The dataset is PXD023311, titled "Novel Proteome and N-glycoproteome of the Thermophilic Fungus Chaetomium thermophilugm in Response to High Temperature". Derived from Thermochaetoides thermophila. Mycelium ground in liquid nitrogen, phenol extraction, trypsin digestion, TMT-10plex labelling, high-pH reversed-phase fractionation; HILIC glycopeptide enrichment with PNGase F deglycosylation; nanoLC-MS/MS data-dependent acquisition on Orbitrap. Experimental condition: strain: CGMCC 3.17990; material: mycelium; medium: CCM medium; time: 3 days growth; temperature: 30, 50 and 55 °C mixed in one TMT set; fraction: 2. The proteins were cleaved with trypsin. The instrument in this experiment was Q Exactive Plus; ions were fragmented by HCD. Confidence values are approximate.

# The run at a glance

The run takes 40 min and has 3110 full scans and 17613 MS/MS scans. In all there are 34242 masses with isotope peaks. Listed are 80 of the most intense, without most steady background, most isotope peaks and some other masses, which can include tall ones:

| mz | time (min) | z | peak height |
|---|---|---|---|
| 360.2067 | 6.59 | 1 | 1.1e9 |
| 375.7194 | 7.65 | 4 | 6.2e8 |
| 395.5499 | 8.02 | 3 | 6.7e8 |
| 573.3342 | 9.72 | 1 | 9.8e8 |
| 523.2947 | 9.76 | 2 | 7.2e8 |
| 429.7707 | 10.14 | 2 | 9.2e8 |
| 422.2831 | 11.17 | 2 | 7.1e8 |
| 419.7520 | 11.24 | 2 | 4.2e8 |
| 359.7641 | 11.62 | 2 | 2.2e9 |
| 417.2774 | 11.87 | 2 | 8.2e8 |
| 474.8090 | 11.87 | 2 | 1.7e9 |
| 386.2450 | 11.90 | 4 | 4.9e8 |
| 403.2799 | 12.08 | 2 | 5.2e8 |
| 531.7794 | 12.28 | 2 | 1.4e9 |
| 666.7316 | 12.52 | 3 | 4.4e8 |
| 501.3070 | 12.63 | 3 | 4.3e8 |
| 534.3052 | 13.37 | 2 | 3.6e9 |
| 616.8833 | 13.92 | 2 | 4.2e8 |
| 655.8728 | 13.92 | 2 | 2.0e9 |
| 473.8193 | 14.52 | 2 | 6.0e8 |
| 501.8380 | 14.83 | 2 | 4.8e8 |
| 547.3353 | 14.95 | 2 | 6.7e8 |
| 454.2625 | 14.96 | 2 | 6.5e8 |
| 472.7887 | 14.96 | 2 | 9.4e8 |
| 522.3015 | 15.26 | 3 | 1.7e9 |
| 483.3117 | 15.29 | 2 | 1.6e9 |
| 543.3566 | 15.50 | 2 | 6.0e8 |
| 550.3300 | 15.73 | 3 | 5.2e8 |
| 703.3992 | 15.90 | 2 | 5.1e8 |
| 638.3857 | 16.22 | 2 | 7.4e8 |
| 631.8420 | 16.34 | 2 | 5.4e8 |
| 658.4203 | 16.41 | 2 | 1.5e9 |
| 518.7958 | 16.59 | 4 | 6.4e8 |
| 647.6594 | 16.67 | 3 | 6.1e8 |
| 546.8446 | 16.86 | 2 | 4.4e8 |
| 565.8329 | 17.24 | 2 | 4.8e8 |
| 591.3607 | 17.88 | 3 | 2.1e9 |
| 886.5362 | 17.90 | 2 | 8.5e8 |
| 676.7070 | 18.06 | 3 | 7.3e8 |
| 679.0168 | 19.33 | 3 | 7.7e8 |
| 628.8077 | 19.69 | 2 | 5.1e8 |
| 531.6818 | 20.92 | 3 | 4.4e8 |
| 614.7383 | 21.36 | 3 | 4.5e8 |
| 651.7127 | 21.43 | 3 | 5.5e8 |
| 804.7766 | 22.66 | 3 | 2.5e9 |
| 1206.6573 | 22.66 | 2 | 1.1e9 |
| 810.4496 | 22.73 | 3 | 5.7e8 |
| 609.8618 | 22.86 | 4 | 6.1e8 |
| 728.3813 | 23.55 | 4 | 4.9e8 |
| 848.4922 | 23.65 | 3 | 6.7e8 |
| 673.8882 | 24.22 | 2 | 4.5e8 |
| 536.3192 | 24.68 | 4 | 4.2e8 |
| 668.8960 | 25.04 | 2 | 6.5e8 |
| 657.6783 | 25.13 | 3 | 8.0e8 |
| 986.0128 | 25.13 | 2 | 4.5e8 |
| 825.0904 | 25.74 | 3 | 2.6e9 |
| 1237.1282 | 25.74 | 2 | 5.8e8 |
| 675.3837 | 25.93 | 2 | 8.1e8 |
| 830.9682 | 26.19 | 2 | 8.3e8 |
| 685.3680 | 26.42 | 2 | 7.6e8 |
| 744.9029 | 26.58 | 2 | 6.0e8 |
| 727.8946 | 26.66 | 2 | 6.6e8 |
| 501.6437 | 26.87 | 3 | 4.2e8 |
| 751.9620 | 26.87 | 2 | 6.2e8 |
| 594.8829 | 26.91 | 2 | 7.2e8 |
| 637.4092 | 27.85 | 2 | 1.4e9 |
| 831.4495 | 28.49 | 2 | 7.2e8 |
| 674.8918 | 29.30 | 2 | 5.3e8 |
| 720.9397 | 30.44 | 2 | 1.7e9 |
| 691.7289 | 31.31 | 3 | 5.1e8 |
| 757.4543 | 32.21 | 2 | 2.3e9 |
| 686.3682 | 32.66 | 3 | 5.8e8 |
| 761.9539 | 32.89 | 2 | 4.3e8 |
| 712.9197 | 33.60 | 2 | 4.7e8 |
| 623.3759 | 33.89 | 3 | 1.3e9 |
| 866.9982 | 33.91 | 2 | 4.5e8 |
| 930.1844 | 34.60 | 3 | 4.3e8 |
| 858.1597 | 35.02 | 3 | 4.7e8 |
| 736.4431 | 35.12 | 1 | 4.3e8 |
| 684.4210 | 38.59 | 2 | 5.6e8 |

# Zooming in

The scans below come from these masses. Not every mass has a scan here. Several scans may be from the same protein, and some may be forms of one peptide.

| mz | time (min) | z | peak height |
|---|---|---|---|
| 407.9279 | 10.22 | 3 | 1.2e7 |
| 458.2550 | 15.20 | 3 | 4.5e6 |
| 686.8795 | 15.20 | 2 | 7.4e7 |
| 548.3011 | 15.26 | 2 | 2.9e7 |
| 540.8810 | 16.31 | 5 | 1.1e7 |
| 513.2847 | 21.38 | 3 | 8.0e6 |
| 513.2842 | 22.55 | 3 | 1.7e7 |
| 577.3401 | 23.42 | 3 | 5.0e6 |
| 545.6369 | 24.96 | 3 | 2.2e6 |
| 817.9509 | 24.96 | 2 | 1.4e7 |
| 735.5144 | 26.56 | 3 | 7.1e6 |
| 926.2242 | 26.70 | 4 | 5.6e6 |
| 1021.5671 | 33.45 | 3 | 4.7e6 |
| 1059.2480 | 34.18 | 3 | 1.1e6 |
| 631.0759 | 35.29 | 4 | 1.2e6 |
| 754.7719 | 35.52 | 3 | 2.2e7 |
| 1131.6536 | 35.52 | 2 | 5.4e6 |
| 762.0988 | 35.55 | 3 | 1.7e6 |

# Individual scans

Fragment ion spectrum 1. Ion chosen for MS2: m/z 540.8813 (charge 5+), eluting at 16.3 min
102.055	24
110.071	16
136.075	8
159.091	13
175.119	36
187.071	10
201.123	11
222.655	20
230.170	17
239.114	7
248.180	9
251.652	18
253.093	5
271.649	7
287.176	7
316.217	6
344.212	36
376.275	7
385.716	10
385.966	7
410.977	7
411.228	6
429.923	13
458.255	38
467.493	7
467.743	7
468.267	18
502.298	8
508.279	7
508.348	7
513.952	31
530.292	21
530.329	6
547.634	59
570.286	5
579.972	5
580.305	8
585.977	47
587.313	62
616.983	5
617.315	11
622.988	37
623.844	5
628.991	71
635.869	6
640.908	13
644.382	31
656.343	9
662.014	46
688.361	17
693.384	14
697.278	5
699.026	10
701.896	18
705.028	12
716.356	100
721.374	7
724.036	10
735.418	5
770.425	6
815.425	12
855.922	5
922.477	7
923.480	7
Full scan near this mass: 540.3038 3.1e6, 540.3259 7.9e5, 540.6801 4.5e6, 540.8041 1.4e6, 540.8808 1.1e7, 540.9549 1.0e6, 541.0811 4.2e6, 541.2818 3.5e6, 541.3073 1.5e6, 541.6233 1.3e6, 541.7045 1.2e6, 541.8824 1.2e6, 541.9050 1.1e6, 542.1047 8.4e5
Assigned peaks: 102.06 is Imm-E; 110.07 is Imm-H; 159.09 is Imm-W; 175.12 is y1+; 187.07 is internal-GE; 222.66 is y3++; 230.17 is intact tag; 239.11 is internal-TH; 253.09 is internal-HD; 287.18 is y4++; 316.22 is a1+; 344.21 is b1+; 429.92 is y8+++; 468.27 is y9+++; 502.30 is a2+; 513.95 is y10+++; 530.29 is b2+; 530.33 is y6++; 547.63 is y11+++; 570.29 is b3-NH3+; 585.98 is y12+++; 587.31 is b3+; 628.99 is y13+++; 635.87 is y8-NH3++; 644.38 is y8++; 662.01 is y14+++; 688.36 is a4+; 693.38 is y9-NH3++; 701.90 is y9++; 705.03 is y15+++; 716.36 is b4+; 724.04 is y16+++; 770.43 is y10++; 815.43 is b5+
Candidate: [+229.1629]-NWGEVEDTHDVEK[+229.1629]EELRR isolated at M+1
Match probability: 99%

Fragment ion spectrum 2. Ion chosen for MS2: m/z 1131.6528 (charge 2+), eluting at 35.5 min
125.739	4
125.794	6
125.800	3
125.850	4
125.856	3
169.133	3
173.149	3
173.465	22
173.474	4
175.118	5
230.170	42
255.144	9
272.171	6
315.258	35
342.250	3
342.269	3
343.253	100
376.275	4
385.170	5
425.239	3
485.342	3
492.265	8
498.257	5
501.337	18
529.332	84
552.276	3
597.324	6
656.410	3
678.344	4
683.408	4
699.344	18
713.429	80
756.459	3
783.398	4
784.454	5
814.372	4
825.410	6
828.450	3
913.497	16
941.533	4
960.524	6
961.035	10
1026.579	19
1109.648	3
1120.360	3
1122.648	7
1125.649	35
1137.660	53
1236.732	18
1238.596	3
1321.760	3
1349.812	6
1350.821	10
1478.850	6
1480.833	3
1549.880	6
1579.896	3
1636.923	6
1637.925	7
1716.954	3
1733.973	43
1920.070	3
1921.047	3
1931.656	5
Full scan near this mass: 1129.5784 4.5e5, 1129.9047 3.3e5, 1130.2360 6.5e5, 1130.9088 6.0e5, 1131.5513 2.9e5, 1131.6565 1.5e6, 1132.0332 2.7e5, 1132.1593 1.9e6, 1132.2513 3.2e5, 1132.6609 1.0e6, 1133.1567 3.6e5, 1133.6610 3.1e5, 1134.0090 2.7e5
Assigned peaks: 175.12 is y1+; 230.17 is intact tag; 255.14 is y2-NH3+; 272.17 is y2+; 315.26 is a1+; 343.25 is b1+; 385.17 is internal-PGTE; 425.24 is internal-PVLD; 498.26 is internal-PGTEI; 501.34 is a2+; 529.33 is b2+; 597.32 is internal-PGTEIV; 656.41 is y6+; 683.41 is b4+; 713.43 is y7+; 756.46 is a5+; 784.45 is b5+; 828.45 is y8+; 913.50 is b6+; 941.53 is y9+; 960.52 is y18++; 1026.58 is b7+; 1122.65 is p-H2O++; 1125.65 is b8+; 1137.66 is y11+; 1236.73 is y12+; 1321.76 is b10+; 1349.81 is y13+; 1350.82 is y13+ M+1; 1478.85 is y14+; 1549.88 is b12+; 1579.90 is y15+; 1636.92 is y16+; 1637.93 is y16+ M+1; 1716.95 is y17-NH3+; 1733.97 is y17+; 1920.07 is y18+
Candidate: [+229.1629]-LWPGTEIVPVLDGASILPR
Match probability: 99%

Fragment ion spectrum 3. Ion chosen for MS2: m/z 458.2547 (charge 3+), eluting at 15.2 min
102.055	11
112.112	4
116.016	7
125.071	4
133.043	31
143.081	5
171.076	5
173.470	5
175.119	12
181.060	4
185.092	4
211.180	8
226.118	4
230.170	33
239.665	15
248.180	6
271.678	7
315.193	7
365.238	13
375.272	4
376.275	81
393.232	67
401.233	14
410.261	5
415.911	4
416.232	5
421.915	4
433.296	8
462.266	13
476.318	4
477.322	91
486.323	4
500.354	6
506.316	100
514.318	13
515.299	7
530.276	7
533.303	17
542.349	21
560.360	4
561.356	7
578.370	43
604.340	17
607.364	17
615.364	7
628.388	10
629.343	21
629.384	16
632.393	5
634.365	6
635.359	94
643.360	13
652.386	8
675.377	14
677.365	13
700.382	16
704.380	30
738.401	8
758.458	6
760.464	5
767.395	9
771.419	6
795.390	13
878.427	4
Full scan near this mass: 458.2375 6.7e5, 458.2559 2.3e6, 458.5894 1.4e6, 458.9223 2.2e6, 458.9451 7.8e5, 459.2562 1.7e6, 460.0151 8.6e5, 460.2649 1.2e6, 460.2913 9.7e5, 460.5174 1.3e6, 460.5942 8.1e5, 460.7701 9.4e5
Assigned peaks: 102.06 is Imm-E; 133.04 is Imm-C(cam); 230.17 is intact tag; 365.24 is a1+; 376.28 is y1+; 393.23 is b1+; 477.32 is y2+; 506.32 is b2+; 560.36 is y3-H2O+; 578.37 is y3+; 607.36 is a3+; 635.36 is b3+; 738.40 is y4+; 767.40 is a4+; 795.39 is b4+; 878.43 is b5-H2O+
Candidate: [+229.1629]-YIEC[+57.0215]TTK[+229.1629]
Match probability: 99%

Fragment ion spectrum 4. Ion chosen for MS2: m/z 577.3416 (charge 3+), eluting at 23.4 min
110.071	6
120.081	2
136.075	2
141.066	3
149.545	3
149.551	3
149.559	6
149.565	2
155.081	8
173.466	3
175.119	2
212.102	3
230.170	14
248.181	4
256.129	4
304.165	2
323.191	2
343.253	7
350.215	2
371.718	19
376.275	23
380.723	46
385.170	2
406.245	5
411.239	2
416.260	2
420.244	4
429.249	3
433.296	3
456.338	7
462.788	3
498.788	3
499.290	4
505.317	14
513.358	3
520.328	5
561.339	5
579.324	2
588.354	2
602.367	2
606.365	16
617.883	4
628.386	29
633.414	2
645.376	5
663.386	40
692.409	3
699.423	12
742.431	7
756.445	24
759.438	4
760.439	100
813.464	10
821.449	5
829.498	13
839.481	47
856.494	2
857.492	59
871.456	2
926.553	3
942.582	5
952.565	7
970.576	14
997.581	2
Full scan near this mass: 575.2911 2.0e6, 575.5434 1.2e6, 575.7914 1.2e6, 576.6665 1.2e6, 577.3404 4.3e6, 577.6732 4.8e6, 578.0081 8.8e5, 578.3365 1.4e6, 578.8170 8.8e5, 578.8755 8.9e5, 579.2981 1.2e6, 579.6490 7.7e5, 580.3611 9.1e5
Assigned peaks: 155.08 is internal-PG; 230.17 is intact tag; 256.13 is internal-PGT; 323.19 is y4-H2O++; 343.25 is b1+; 371.72 is y5-H2O++; 376.28 is y1+; 380.72 is y5++; 385.17 is internal-PGTE; 456.34 is b2+; 505.32 is y2+; 513.36 is b3+; 588.35 is y3-H2O+; 606.37 is y3+; 628.39 is b4+; 645.38 is y4-H2O+; 663.39 is y4+; 699.42 is b5+; 742.43 is y5-H2O+; 756.45 is b6+; 760.44 is y5+; 829.50 is a7+; 839.48 is b7-H2O+; 856.49 is y6-NH3+; 857.49 is b7+; 942.58 is a8+; 952.57 is b8-H2O+; 970.58 is b8+
Candidate: [+229.1629]-LIGDAGTIPGTEK[+229.1629]
Match probability: 99%

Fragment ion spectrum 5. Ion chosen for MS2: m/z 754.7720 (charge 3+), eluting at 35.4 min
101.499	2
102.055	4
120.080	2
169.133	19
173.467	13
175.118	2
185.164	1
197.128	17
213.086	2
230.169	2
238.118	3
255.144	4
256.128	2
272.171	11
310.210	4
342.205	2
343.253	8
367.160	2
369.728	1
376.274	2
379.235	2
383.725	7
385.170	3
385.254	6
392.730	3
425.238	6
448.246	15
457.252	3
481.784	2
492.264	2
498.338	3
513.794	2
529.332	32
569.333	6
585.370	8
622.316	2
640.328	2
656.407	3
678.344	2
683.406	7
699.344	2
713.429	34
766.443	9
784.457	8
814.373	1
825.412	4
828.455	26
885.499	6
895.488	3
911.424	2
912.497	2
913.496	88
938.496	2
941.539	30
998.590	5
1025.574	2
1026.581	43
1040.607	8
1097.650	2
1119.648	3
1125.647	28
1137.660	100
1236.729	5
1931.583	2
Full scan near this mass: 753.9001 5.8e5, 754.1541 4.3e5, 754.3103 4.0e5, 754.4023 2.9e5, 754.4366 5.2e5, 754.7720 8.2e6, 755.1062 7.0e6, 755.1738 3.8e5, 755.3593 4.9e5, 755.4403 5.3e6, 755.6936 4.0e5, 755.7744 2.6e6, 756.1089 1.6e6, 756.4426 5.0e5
The same neutral mass as scan 2, in a different charge state and at about the same time. Shared peaks include that scan's y1+, y2+, y6+, y7+, y8+, y9+, y11+ and y12+.
Assigned peaks: 102.06 is Imm-E; 169.13 is internal-VP-CO; 175.12 is y1+; 197.13 is internal-VP; 230.17 is intact tag; 238.12 is internal-PGT-H2O; 255.14 is y2-NH3+; 256.13 is internal-PGT; 272.17 is y2+; 310.21 is internal-IVP; 343.25 is b1+; 385.17 is internal-PGTE; 385.25 is y3+; 425.24 is internal-PVLD; 498.34 is y4+; 529.33 is b2+; 569.33 is y11++; 585.37 is y5+; 656.41 is y6+; 683.41 is b4+; 713.43 is y7+; 766.44 is b5-H2O+; 784.46 is b5+; 828.46 is y8+; 885.50 is a6+; 895.49 is b6-H2O+; 913.50 is b6+; 941.54 is y9+; 998.59 is a7+; 1026.58 is b7+; 1040.61 is y10+; 1097.65 is a8+; 1119.65 is y11-H2O+; 1125.65 is b8+; 1137.66 is y11+; 1236.73 is y12+
Candidate: [+229.1629]-LWPGTEIVPVLDGASILPR
Match probability: 99%

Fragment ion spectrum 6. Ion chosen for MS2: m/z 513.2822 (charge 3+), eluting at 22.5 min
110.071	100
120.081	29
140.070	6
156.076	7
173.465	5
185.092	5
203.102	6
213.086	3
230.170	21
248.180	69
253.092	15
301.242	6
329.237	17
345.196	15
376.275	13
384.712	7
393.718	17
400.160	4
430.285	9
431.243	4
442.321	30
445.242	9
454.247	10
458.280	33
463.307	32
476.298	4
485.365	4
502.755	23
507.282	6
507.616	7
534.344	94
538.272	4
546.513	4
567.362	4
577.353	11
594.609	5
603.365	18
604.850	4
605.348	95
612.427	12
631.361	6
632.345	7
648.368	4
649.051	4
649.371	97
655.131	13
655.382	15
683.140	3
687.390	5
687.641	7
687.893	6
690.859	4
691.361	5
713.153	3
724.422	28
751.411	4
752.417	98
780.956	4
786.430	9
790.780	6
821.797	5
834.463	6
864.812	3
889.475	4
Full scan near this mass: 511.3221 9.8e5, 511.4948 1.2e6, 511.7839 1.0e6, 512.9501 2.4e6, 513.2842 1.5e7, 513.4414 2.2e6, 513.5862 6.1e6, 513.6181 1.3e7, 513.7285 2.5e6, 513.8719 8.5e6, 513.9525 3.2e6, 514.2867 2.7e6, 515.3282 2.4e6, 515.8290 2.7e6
Assigned peaks: 110.07 is Imm-H; 120.08 is Imm-F; 230.17 is intact tag; 253.09 is internal-HN[+0.9840]; 345.20 is b1+; 376.28 is y1+; 384.71 is y5-H2O++; 393.72 is y5++; 400.16 is internal-FHN[+0.9840]; 430.29 is a2+; 445.24 is b5++; 458.28 is b2+; 463.31 is y2+; 502.76 is b6++; 507.28 is p-H2O+++; 507.62 is p-H2O+++ M+1; 534.34 is y3+; 538.27 is b7++; 577.35 is a3+; 605.35 is b3+; 631.36 is y4-H2O+; 632.35 is y4-NH3+; 649.37 is y4+; 724.42 is a4+; 752.42 is b4+; 786.43 is y5+; 889.48 is b5+
Candidate: [+229.1629]-DIFFHN[+0.9840]ASK[+229.1629]
Match probability: 99%

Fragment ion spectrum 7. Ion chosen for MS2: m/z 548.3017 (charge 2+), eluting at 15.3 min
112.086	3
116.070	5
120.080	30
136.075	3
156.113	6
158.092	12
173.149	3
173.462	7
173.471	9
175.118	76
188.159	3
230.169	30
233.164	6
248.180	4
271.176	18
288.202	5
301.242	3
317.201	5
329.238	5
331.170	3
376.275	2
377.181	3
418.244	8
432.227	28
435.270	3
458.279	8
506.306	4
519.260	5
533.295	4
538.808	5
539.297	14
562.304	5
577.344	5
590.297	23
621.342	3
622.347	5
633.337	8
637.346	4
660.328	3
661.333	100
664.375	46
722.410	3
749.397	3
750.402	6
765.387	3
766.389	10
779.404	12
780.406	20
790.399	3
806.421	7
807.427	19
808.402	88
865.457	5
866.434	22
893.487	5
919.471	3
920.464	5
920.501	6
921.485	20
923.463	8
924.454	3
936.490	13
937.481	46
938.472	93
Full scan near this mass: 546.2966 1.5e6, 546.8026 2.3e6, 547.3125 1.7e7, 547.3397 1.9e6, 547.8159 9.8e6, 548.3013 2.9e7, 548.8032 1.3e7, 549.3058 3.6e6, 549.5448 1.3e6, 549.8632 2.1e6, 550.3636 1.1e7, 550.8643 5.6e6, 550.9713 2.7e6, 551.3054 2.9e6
Assigned peaks: 112.09 is Imm-R-NH3; 120.08 is Imm-F; 158.09 is y1-NH3+; 175.12 is y1+; 230.17 is intact tag; 271.18 is y2-NH3+; 288.20 is y2+; 317.20 is b1+; 377.18 is internal-SAAF; 418.24 is y3-NH3+; 432.23 is b2+; 435.27 is y3+; 506.31 is y4+; 519.26 is b3+; 539.30 is p-H2O++; 562.30 is a4+; 577.34 is y5+; 590.30 is b4+; 633.34 is a5+; 661.33 is b5+; 664.38 is y6+; 779.40 is y7+; 780.41 is a6+; 808.40 is b6+; 893.49 is a7+; 921.49 is b7+
Candidate: [+229.1629]-SDSAAFIR
Match probability: 99%
Looks chimeric with: [+229.1629]-VEYQGLR (2+, m/z 547.31): 458.28 is b2+; 621.34 is b3+; 749.40 is b4+; 765.39 is y6+; 806.42 is b5+

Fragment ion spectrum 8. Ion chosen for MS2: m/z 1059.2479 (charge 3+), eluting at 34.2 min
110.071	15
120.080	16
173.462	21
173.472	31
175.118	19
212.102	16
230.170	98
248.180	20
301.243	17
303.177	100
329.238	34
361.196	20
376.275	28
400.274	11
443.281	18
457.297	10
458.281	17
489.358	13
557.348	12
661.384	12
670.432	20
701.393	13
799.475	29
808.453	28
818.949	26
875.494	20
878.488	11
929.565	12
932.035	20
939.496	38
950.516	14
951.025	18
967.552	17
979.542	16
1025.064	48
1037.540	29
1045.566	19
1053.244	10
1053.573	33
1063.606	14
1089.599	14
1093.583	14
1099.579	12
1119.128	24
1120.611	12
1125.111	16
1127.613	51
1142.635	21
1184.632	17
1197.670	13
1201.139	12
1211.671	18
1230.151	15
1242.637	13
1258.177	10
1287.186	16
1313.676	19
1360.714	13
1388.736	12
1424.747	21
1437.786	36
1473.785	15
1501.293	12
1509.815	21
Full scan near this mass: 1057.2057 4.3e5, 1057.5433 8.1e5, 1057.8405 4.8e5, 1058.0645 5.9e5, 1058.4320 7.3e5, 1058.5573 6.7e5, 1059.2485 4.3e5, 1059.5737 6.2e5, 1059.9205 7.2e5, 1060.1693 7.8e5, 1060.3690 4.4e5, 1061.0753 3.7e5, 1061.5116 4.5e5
Assigned peaks: 120.08 is Imm-F; 175.12 is y1+; 230.17 is intact tag; 301.24 is a1+; 303.18 is y2+; 329.24 is b1+; 400.27 is b2+; 457.30 is b3+; 661.38 is b5+; 701.39 is y6+; 808.45 is b6+; 818.95 is b11++; 875.49 is b12++; 932.04 is b13++; 939.50 is b7+; 967.55 is b14++; 1025.06 is b15++; 1053.24 is p-H2O+++; 1053.57 is b16++; 1119.13 is y19++; 1127.61 is y11+; 1184.63 is y20++; 1242.64 is y12+; 1258.18 is y21++; 1313.68 is y13+; 1388.74 is y24++; 1501.29 is b25++
Candidate: [+229.1629]-VAGFGFMPGK[+229.1629]E[+57.0215]ILADGAANLGLLDQR
Match probability: 70%

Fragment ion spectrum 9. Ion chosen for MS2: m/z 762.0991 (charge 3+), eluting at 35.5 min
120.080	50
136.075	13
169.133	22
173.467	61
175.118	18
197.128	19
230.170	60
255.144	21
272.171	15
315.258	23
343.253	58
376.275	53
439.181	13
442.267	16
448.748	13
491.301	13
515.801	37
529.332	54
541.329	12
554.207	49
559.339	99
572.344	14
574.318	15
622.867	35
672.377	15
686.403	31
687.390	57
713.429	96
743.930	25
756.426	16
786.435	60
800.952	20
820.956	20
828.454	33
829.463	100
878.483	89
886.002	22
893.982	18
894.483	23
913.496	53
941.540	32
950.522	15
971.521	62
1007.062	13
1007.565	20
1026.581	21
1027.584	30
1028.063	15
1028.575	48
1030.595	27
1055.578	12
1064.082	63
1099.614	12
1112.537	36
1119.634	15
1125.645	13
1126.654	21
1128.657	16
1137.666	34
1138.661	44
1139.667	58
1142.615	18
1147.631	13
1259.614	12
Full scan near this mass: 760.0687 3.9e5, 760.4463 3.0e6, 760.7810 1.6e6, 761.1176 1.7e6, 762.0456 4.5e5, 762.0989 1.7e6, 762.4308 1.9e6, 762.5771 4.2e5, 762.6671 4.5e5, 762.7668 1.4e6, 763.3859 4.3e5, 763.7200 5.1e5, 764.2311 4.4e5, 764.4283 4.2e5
Assigned peaks: none
Candidate: unknown

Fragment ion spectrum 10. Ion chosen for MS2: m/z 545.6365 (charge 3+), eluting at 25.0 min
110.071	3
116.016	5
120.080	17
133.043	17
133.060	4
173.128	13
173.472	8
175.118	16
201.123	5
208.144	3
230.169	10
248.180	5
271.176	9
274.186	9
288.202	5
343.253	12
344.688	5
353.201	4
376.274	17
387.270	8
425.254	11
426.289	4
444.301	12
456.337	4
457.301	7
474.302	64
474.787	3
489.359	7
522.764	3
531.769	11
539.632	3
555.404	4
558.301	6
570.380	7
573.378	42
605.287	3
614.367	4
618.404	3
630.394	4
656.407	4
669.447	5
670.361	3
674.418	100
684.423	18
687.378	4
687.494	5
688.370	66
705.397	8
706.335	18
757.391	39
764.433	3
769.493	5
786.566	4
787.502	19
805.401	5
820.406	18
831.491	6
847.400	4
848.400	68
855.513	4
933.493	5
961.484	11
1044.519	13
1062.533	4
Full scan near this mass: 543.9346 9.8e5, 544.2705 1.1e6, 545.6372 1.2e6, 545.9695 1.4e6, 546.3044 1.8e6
Assigned peaks: 133.04 is Imm-C(cam); 173.13 is internal-TV-CO; 175.12 is y1+; 201.12 is internal-TV; 230.17 is intact tag; 271.18 is y2-NH3+; 288.20 is y2+; 343.25 is b1+; 387.27 is y3+; 426.29 is b2-H2O+; 444.30 is b2+; 474.30 is y4+; 539.63 is p-H2O+++; 656.41 is y6-H2O+; 670.36 is b4-H2O+; 674.42 is y6+; 688.37 is b4+; 769.49 is y7-H2O+; 787.50 is y7+; 820.41 is a5+; 848.40 is b5+; 933.49 is a6+; 961.48 is b6+; 1044.52 is b7-H2O+; 1062.53 is b7+
Candidate: [+229.1629]-ITEDC[+57.0215]LTVSVIR
Match probability: 99%

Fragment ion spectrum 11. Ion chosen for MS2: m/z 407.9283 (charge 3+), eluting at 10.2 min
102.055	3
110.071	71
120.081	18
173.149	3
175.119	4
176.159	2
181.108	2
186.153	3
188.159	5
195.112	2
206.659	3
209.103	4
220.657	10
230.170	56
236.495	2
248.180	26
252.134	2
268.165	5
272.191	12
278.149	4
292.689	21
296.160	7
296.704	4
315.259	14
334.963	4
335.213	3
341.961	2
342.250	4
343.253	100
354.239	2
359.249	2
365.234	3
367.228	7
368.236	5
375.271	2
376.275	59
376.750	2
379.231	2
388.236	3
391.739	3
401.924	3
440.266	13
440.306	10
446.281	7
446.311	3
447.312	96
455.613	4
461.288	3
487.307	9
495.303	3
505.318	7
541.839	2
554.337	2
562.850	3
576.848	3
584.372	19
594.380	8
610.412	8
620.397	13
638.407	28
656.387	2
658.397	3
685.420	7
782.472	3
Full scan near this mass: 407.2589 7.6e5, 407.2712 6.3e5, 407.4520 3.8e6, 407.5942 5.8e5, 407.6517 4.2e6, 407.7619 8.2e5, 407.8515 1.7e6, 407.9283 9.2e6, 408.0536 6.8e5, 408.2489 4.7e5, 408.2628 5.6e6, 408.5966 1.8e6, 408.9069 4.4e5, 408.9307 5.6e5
Assigned peaks: 110.07 is Imm-H; 181.11 is internal-HA-CO; 195.11 is internal-PP; 209.10 is internal-HA; 230.17 is intact tag; 278.15 is internal-PPT-H2O; 292.69 is y3++; 296.16 is internal-PPT; 315.26 is a1+; 343.25 is b1+; 359.25 is y1-NH3+; 376.28 is y1+; 379.23 is b5-H2O++; 388.24 is b5++; 391.74 is y5++; 401.92 is p-H2O+++; 440.27 is y6++; 440.31 is b2+; 447.31 is y2+; 584.37 is y3+; 610.41 is a4+; 620.40 is b4-H2O+; 638.41 is b4+; 685.42 is y4+; 782.47 is y5+
Candidate: [+229.1629]-LPPTHAK[+229.1629]
Match probability: 99%

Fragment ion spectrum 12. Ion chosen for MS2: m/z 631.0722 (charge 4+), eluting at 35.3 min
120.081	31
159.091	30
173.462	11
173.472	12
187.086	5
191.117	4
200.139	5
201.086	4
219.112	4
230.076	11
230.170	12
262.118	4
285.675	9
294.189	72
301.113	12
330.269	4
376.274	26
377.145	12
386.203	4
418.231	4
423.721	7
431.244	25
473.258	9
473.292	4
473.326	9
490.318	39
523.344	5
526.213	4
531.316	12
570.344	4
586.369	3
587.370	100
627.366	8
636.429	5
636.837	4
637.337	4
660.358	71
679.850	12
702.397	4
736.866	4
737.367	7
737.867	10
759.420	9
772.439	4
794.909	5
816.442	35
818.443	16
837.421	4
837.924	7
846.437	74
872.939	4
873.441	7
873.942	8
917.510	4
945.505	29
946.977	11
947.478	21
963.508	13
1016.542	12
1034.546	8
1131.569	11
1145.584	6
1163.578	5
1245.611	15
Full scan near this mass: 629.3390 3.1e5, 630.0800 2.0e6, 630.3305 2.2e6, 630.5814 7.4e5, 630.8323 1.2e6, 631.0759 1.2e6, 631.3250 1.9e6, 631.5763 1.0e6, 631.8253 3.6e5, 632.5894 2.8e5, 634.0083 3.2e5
Assigned peaks: 120.08 is Imm-F; 159.09 is Imm-W; 191.12 is internal-AF-CO; 201.09 is internal-EA; 219.11 is internal-AF; 230.08 is internal-DN; 230.17 is intact tag; 262.12 is internal-FGG; 285.68 is y3-NH3++; 294.19 is y3++; 301.11 is internal-ADN; 376.27 is y1+; 377.15 is internal-FGGD; 418.23 is b2+; 473.29 is y2-NH3+; 490.32 is y2+; 531.32 is b3+; 570.34 is y3-NH3+; 587.37 is y3+; 660.36 is b4+; 702.40 is y4+; 759.42 is y5+; 816.44 is y6+; 818.44 is a5+; 846.44 is b5+; 917.51 is a6+; 945.51 is b6+; 963.51 is y7+; 1016.54 is b7+; 1034.55 is y8+; 1131.57 is b8+; 1145.58 is y9-H2O+; 1163.58 is y9+; 1245.61 is b9+
Candidate: [+229.1629]-MGLEWVADNIEAFGGDPNK[+229.1629]
Match probability: 99%

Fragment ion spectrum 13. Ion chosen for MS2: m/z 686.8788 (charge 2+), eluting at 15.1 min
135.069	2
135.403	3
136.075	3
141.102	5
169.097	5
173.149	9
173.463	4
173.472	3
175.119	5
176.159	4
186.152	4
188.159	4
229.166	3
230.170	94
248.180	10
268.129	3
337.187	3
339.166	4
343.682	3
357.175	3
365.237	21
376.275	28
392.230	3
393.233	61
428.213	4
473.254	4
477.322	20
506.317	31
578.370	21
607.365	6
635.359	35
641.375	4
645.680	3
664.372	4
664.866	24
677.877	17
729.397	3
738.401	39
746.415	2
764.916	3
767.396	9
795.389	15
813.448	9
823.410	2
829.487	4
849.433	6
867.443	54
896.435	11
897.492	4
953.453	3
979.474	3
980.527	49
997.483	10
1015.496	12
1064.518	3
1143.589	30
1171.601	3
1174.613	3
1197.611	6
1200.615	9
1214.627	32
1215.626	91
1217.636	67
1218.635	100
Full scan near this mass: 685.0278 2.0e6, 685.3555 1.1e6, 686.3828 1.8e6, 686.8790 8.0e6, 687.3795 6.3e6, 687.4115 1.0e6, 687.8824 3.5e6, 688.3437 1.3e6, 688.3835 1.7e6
The same neutral mass as scan 3, in a different charge state and at about the same time. The peaks in common include that scan's b1+, b2+, b3+, b4+, y1+, y2+, y3+ and y4+.
Assigned peaks: 136.08 is Imm-Y; 230.17 is intact tag; 365.24 is a1+; 376.28 is y1+; 393.23 is b1+; 477.32 is y2+; 506.32 is b2+; 578.37 is y3+; 607.37 is a3+; 635.36 is b3+; 677.88 is p-H2O++; 738.40 is y4+; 767.40 is a4+; 795.39 is b4+; 849.43 is y5-H2O+; 867.44 is y5+; 896.44 is b5+; 979.47 is b6-H2O+; 980.53 is y6+; 997.48 is b6+
Candidate: [+229.1629]-YIEC[+57.0215]TTK[+229.1629]
Match probability: 99%

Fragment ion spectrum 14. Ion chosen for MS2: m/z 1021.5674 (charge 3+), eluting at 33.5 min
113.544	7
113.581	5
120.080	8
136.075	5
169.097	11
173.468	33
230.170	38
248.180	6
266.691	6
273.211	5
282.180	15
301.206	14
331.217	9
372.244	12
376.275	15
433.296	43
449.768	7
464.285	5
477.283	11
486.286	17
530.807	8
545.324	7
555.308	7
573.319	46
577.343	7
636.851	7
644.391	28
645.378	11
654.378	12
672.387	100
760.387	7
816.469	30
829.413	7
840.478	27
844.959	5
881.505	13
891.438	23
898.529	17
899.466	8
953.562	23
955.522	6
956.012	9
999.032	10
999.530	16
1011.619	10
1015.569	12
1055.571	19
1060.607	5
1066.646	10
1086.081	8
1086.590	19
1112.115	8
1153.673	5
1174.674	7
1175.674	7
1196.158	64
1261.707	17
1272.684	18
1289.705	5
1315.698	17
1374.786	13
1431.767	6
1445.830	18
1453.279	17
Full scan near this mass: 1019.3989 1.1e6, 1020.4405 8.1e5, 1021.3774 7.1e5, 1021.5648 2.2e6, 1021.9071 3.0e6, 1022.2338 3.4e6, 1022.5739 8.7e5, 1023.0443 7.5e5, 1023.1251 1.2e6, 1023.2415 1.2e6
Assigned peaks: 136.08 is Imm-Y; 169.10 is internal-PA; 230.17 is intact tag; 273.21 is a1+; 282.18 is internal-PAI; 301.21 is b1+; 372.24 is b2+; 376.28 is y1+; 433.30 is y2+; 449.77 is y6++; 486.29 is b3+; 545.32 is a4+; 555.31 is b4-H2O+; 573.32 is b4+; 644.39 is a5+; 645.38 is y4+; 654.38 is b5-H2O+; 672.39 is b5+; 816.47 is y13++; 840.48 is b7+; 881.51 is y6-NH3+; 898.53 is y6+; 953.56 is b8+; 955.52 is y15++; 999.03 is y16++; 999.53 is y16++ M+1; 1011.62 is y7+; 1015.57 is p-H2O+++; 1055.57 is y17++; 1066.65 is b9+; 1112.12 is y18++; 1153.67 is b10+; 1174.67 is y8+; 1175.67 is y8+ M+1; 1196.16 is y20++; 1261.71 is y9+; 1315.70 is b23++; 1374.79 is y10+; 1431.77 is b12+; 1445.83 is y11+
Candidate: [+229.1629]-AANSVPAILSYN[+0.9840]SVALSYLPRPDGK[+229.1629]
Match probability: 98%

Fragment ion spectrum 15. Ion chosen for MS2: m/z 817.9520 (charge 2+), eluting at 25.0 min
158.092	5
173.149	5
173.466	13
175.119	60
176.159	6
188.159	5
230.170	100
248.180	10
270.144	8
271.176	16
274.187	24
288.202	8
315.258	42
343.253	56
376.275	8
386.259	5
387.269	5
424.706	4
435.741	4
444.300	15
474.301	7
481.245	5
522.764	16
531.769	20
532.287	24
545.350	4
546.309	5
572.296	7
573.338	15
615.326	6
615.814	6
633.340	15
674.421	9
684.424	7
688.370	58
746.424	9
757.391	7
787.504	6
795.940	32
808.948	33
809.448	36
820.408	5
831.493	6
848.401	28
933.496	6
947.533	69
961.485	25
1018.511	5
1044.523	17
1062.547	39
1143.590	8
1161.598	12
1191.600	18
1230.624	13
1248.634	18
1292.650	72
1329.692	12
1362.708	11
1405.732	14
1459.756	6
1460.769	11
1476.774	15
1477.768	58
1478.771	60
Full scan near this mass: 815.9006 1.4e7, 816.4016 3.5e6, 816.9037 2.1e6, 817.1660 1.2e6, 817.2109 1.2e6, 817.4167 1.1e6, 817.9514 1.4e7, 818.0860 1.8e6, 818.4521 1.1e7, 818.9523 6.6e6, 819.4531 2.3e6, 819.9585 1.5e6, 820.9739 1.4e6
The same neutral mass as scan 10, in a different charge state and at about the same time. The peaks in common include scan 10's b5+, b6+, y1+, y2+, y3+, y4+, y6+ and y7+.
Assigned peaks: 158.09 is y1-NH3+; 175.12 is y1+; 230.17 is intact tag; 271.18 is y2-NH3+; 288.20 is y2+; 315.26 is a1+; 343.25 is b1+; 387.27 is y3+; 444.30 is b2+; 474.30 is y4+; 545.35 is a3+; 573.34 is b3+; 674.42 is y6+; 688.37 is b4+; 787.50 is y7+; 808.95 is p-H2O++; 809.45 is p-H2O++ M+1; 820.41 is a5+; 848.40 is b5+; 947.53 is y8+; 961.49 is b6+; 1044.52 is b7-H2O+; 1143.59 is b8-H2O+; 1161.60 is b8+; 1191.60 is y10+; 1230.62 is b9-H2O+; 1248.63 is b9+; 1292.65 is y11+; 1329.69 is b10-H2O+
Candidate: [+229.1629]-ITEDC[+57.0215]LTVSVIR
Match probability: 99%

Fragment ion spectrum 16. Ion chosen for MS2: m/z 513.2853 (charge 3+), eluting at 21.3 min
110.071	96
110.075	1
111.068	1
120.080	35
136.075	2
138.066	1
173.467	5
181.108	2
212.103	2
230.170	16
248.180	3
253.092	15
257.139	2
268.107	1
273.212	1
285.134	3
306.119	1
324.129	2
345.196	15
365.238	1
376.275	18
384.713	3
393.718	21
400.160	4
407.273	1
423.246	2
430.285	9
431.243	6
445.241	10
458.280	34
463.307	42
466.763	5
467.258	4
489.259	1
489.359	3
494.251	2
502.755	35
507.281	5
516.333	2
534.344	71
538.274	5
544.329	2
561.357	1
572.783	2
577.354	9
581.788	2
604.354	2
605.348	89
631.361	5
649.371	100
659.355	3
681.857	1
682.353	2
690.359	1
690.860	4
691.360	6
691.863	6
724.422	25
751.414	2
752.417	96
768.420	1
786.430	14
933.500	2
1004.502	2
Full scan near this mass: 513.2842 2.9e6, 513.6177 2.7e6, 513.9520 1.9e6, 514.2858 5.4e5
The same precursor as scan 6. Recurring here: that scan's b6++, b7++, y1+, y2+, y3+, y4+, y5+ and y5++.
Assigned peaks: 110.07 is Imm-H; 120.08 is Imm-F; 230.17 is intact tag; 253.09 is internal-HN[+0.9840]; 257.14 is internal-FH-CO; 285.13 is internal-FH; 324.13 is internal-HN[+0.9840]A; 345.20 is b1+; 376.28 is y1+; 384.71 is y5-H2O++; 393.72 is y5++; 400.16 is internal-FHN[+0.9840]; 430.29 is a2+; 445.24 is b5++; 458.28 is b2+; 463.31 is y2+; 502.76 is b6++; 507.28 is p-H2O+++; 516.33 is y3-H2O+; 534.34 is y3+; 538.27 is b7++; 572.78 is b8-H2O++; 577.35 is a3+; 581.79 is b8++; 605.35 is b3+; 631.36 is y4-H2O+; 649.37 is y4+; 724.42 is a4+; 752.42 is b4+; 768.42 is y5-H2O+; 786.43 is y5+; 933.50 is y6+; 1004.50 is b6+
Candidate: [+229.1629]-DIFFHN[+0.9840]ASK[+229.1629]
Match probability: 99%

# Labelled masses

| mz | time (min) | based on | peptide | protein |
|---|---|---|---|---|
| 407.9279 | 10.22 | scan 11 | [+229.1629]-LPPTHAK[+229.1629] | Elongation factor 1-alpha (G0SAK6) |
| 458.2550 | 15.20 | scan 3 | [+229.1629]-YIEC[+57.0215]TTK[+229.1629] | Elongation factor 1-alpha (G0SAK6) |
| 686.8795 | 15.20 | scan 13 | [+229.1629]-YIEC[+57.0215]TTK[+229.1629] | Elongation factor 1-alpha (G0SAK6) |
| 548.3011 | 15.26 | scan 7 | [+229.1629]-SDSAAFIR | Carboxylic ester hydrolase (G0S3E7) |
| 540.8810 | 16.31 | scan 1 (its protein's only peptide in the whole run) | [+229.1629]-NWGEVEDTHDVEK[+229.1629]EELRR isolated at M+1 | NONE-like protein (G0RZZ7) (rests on one peptide) |
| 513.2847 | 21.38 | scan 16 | [+229.1629]-DIFFHN[+0.9840]ASK[+229.1629] | Carboxylic ester hydrolase (G0S3E7) |
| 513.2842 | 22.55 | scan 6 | [+229.1629]-DIFFHN[+0.9840]ASK[+229.1629] | Carboxylic ester hydrolase (G0S3E7) |
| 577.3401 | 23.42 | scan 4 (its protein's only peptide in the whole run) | [+229.1629]-LIGDAGTIPGTEK[+229.1629] | Large ribosomal subunit protein bL27m (G0SD22) (rests on one peptide) |
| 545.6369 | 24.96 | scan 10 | [+229.1629]-ITEDC[+57.0215]LTVSVIR | Carboxylic ester hydrolase (G0S3E7) |
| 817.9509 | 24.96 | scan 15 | [+229.1629]-ITEDC[+57.0215]LTVSVIR | Carboxylic ester hydrolase (G0S3E7) |
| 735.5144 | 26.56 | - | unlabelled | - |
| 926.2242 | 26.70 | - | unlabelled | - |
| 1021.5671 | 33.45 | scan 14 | [+229.1629]-AANSVPAILSYN[+0.9840]SVALSYLPRPDGK[+229.1629] | Carboxylic ester hydrolase (G0S3E7) |
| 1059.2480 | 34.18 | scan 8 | [+229.1629]-VAGFGFMPGK[+229.1629]E[+57.0215]ILADGAANLGLLDQR (uncertain) | Carboxylic ester hydrolase (G0S3E7), if the peptide is right |
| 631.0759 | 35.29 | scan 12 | [+229.1629]-MGLEWVADNIEAFGGDPNK[+229.1629] | Carboxylic ester hydrolase (G0S3E7) |
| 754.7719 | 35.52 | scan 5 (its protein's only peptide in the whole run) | [+229.1629]-LWPGTEIVPVLDGASILPR | NONE-like protein (G0RZZ7) (rests on one peptide) |
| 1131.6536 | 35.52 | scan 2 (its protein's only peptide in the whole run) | [+229.1629]-LWPGTEIVPVLDGASILPR | NONE-like protein (G0RZZ7) (rests on one peptide) |
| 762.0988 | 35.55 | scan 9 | unlabelled | - |

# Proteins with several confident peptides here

- Scans 1, 2 and 5: 2 peptides of NONE-like protein (CTHT_0008190, G0RZZ7, Chaetomium thermophilum). These scans cover residues 267-285 and 371-388 of its 403 residues.
- Scans 3, 11 and 13: 2 peptides of Elongation factor 1-alpha (CTHT_0042620, G0SAK6, Chaetomium thermophilum). These scans cover residues 449-455 and 660-666 of its 718 residues.
- Scans 6, 7, 10, 12, 14, 15 and 16: 5 peptides of Carboxylic ester hydrolase (CTHT_0020750, G0S3E7, Chaetomium thermophilum). These scans cover residues 123-134, 214-232, 319-343, 394-402 and 561-568 of its 576 residues. Scan 8 may belong here too.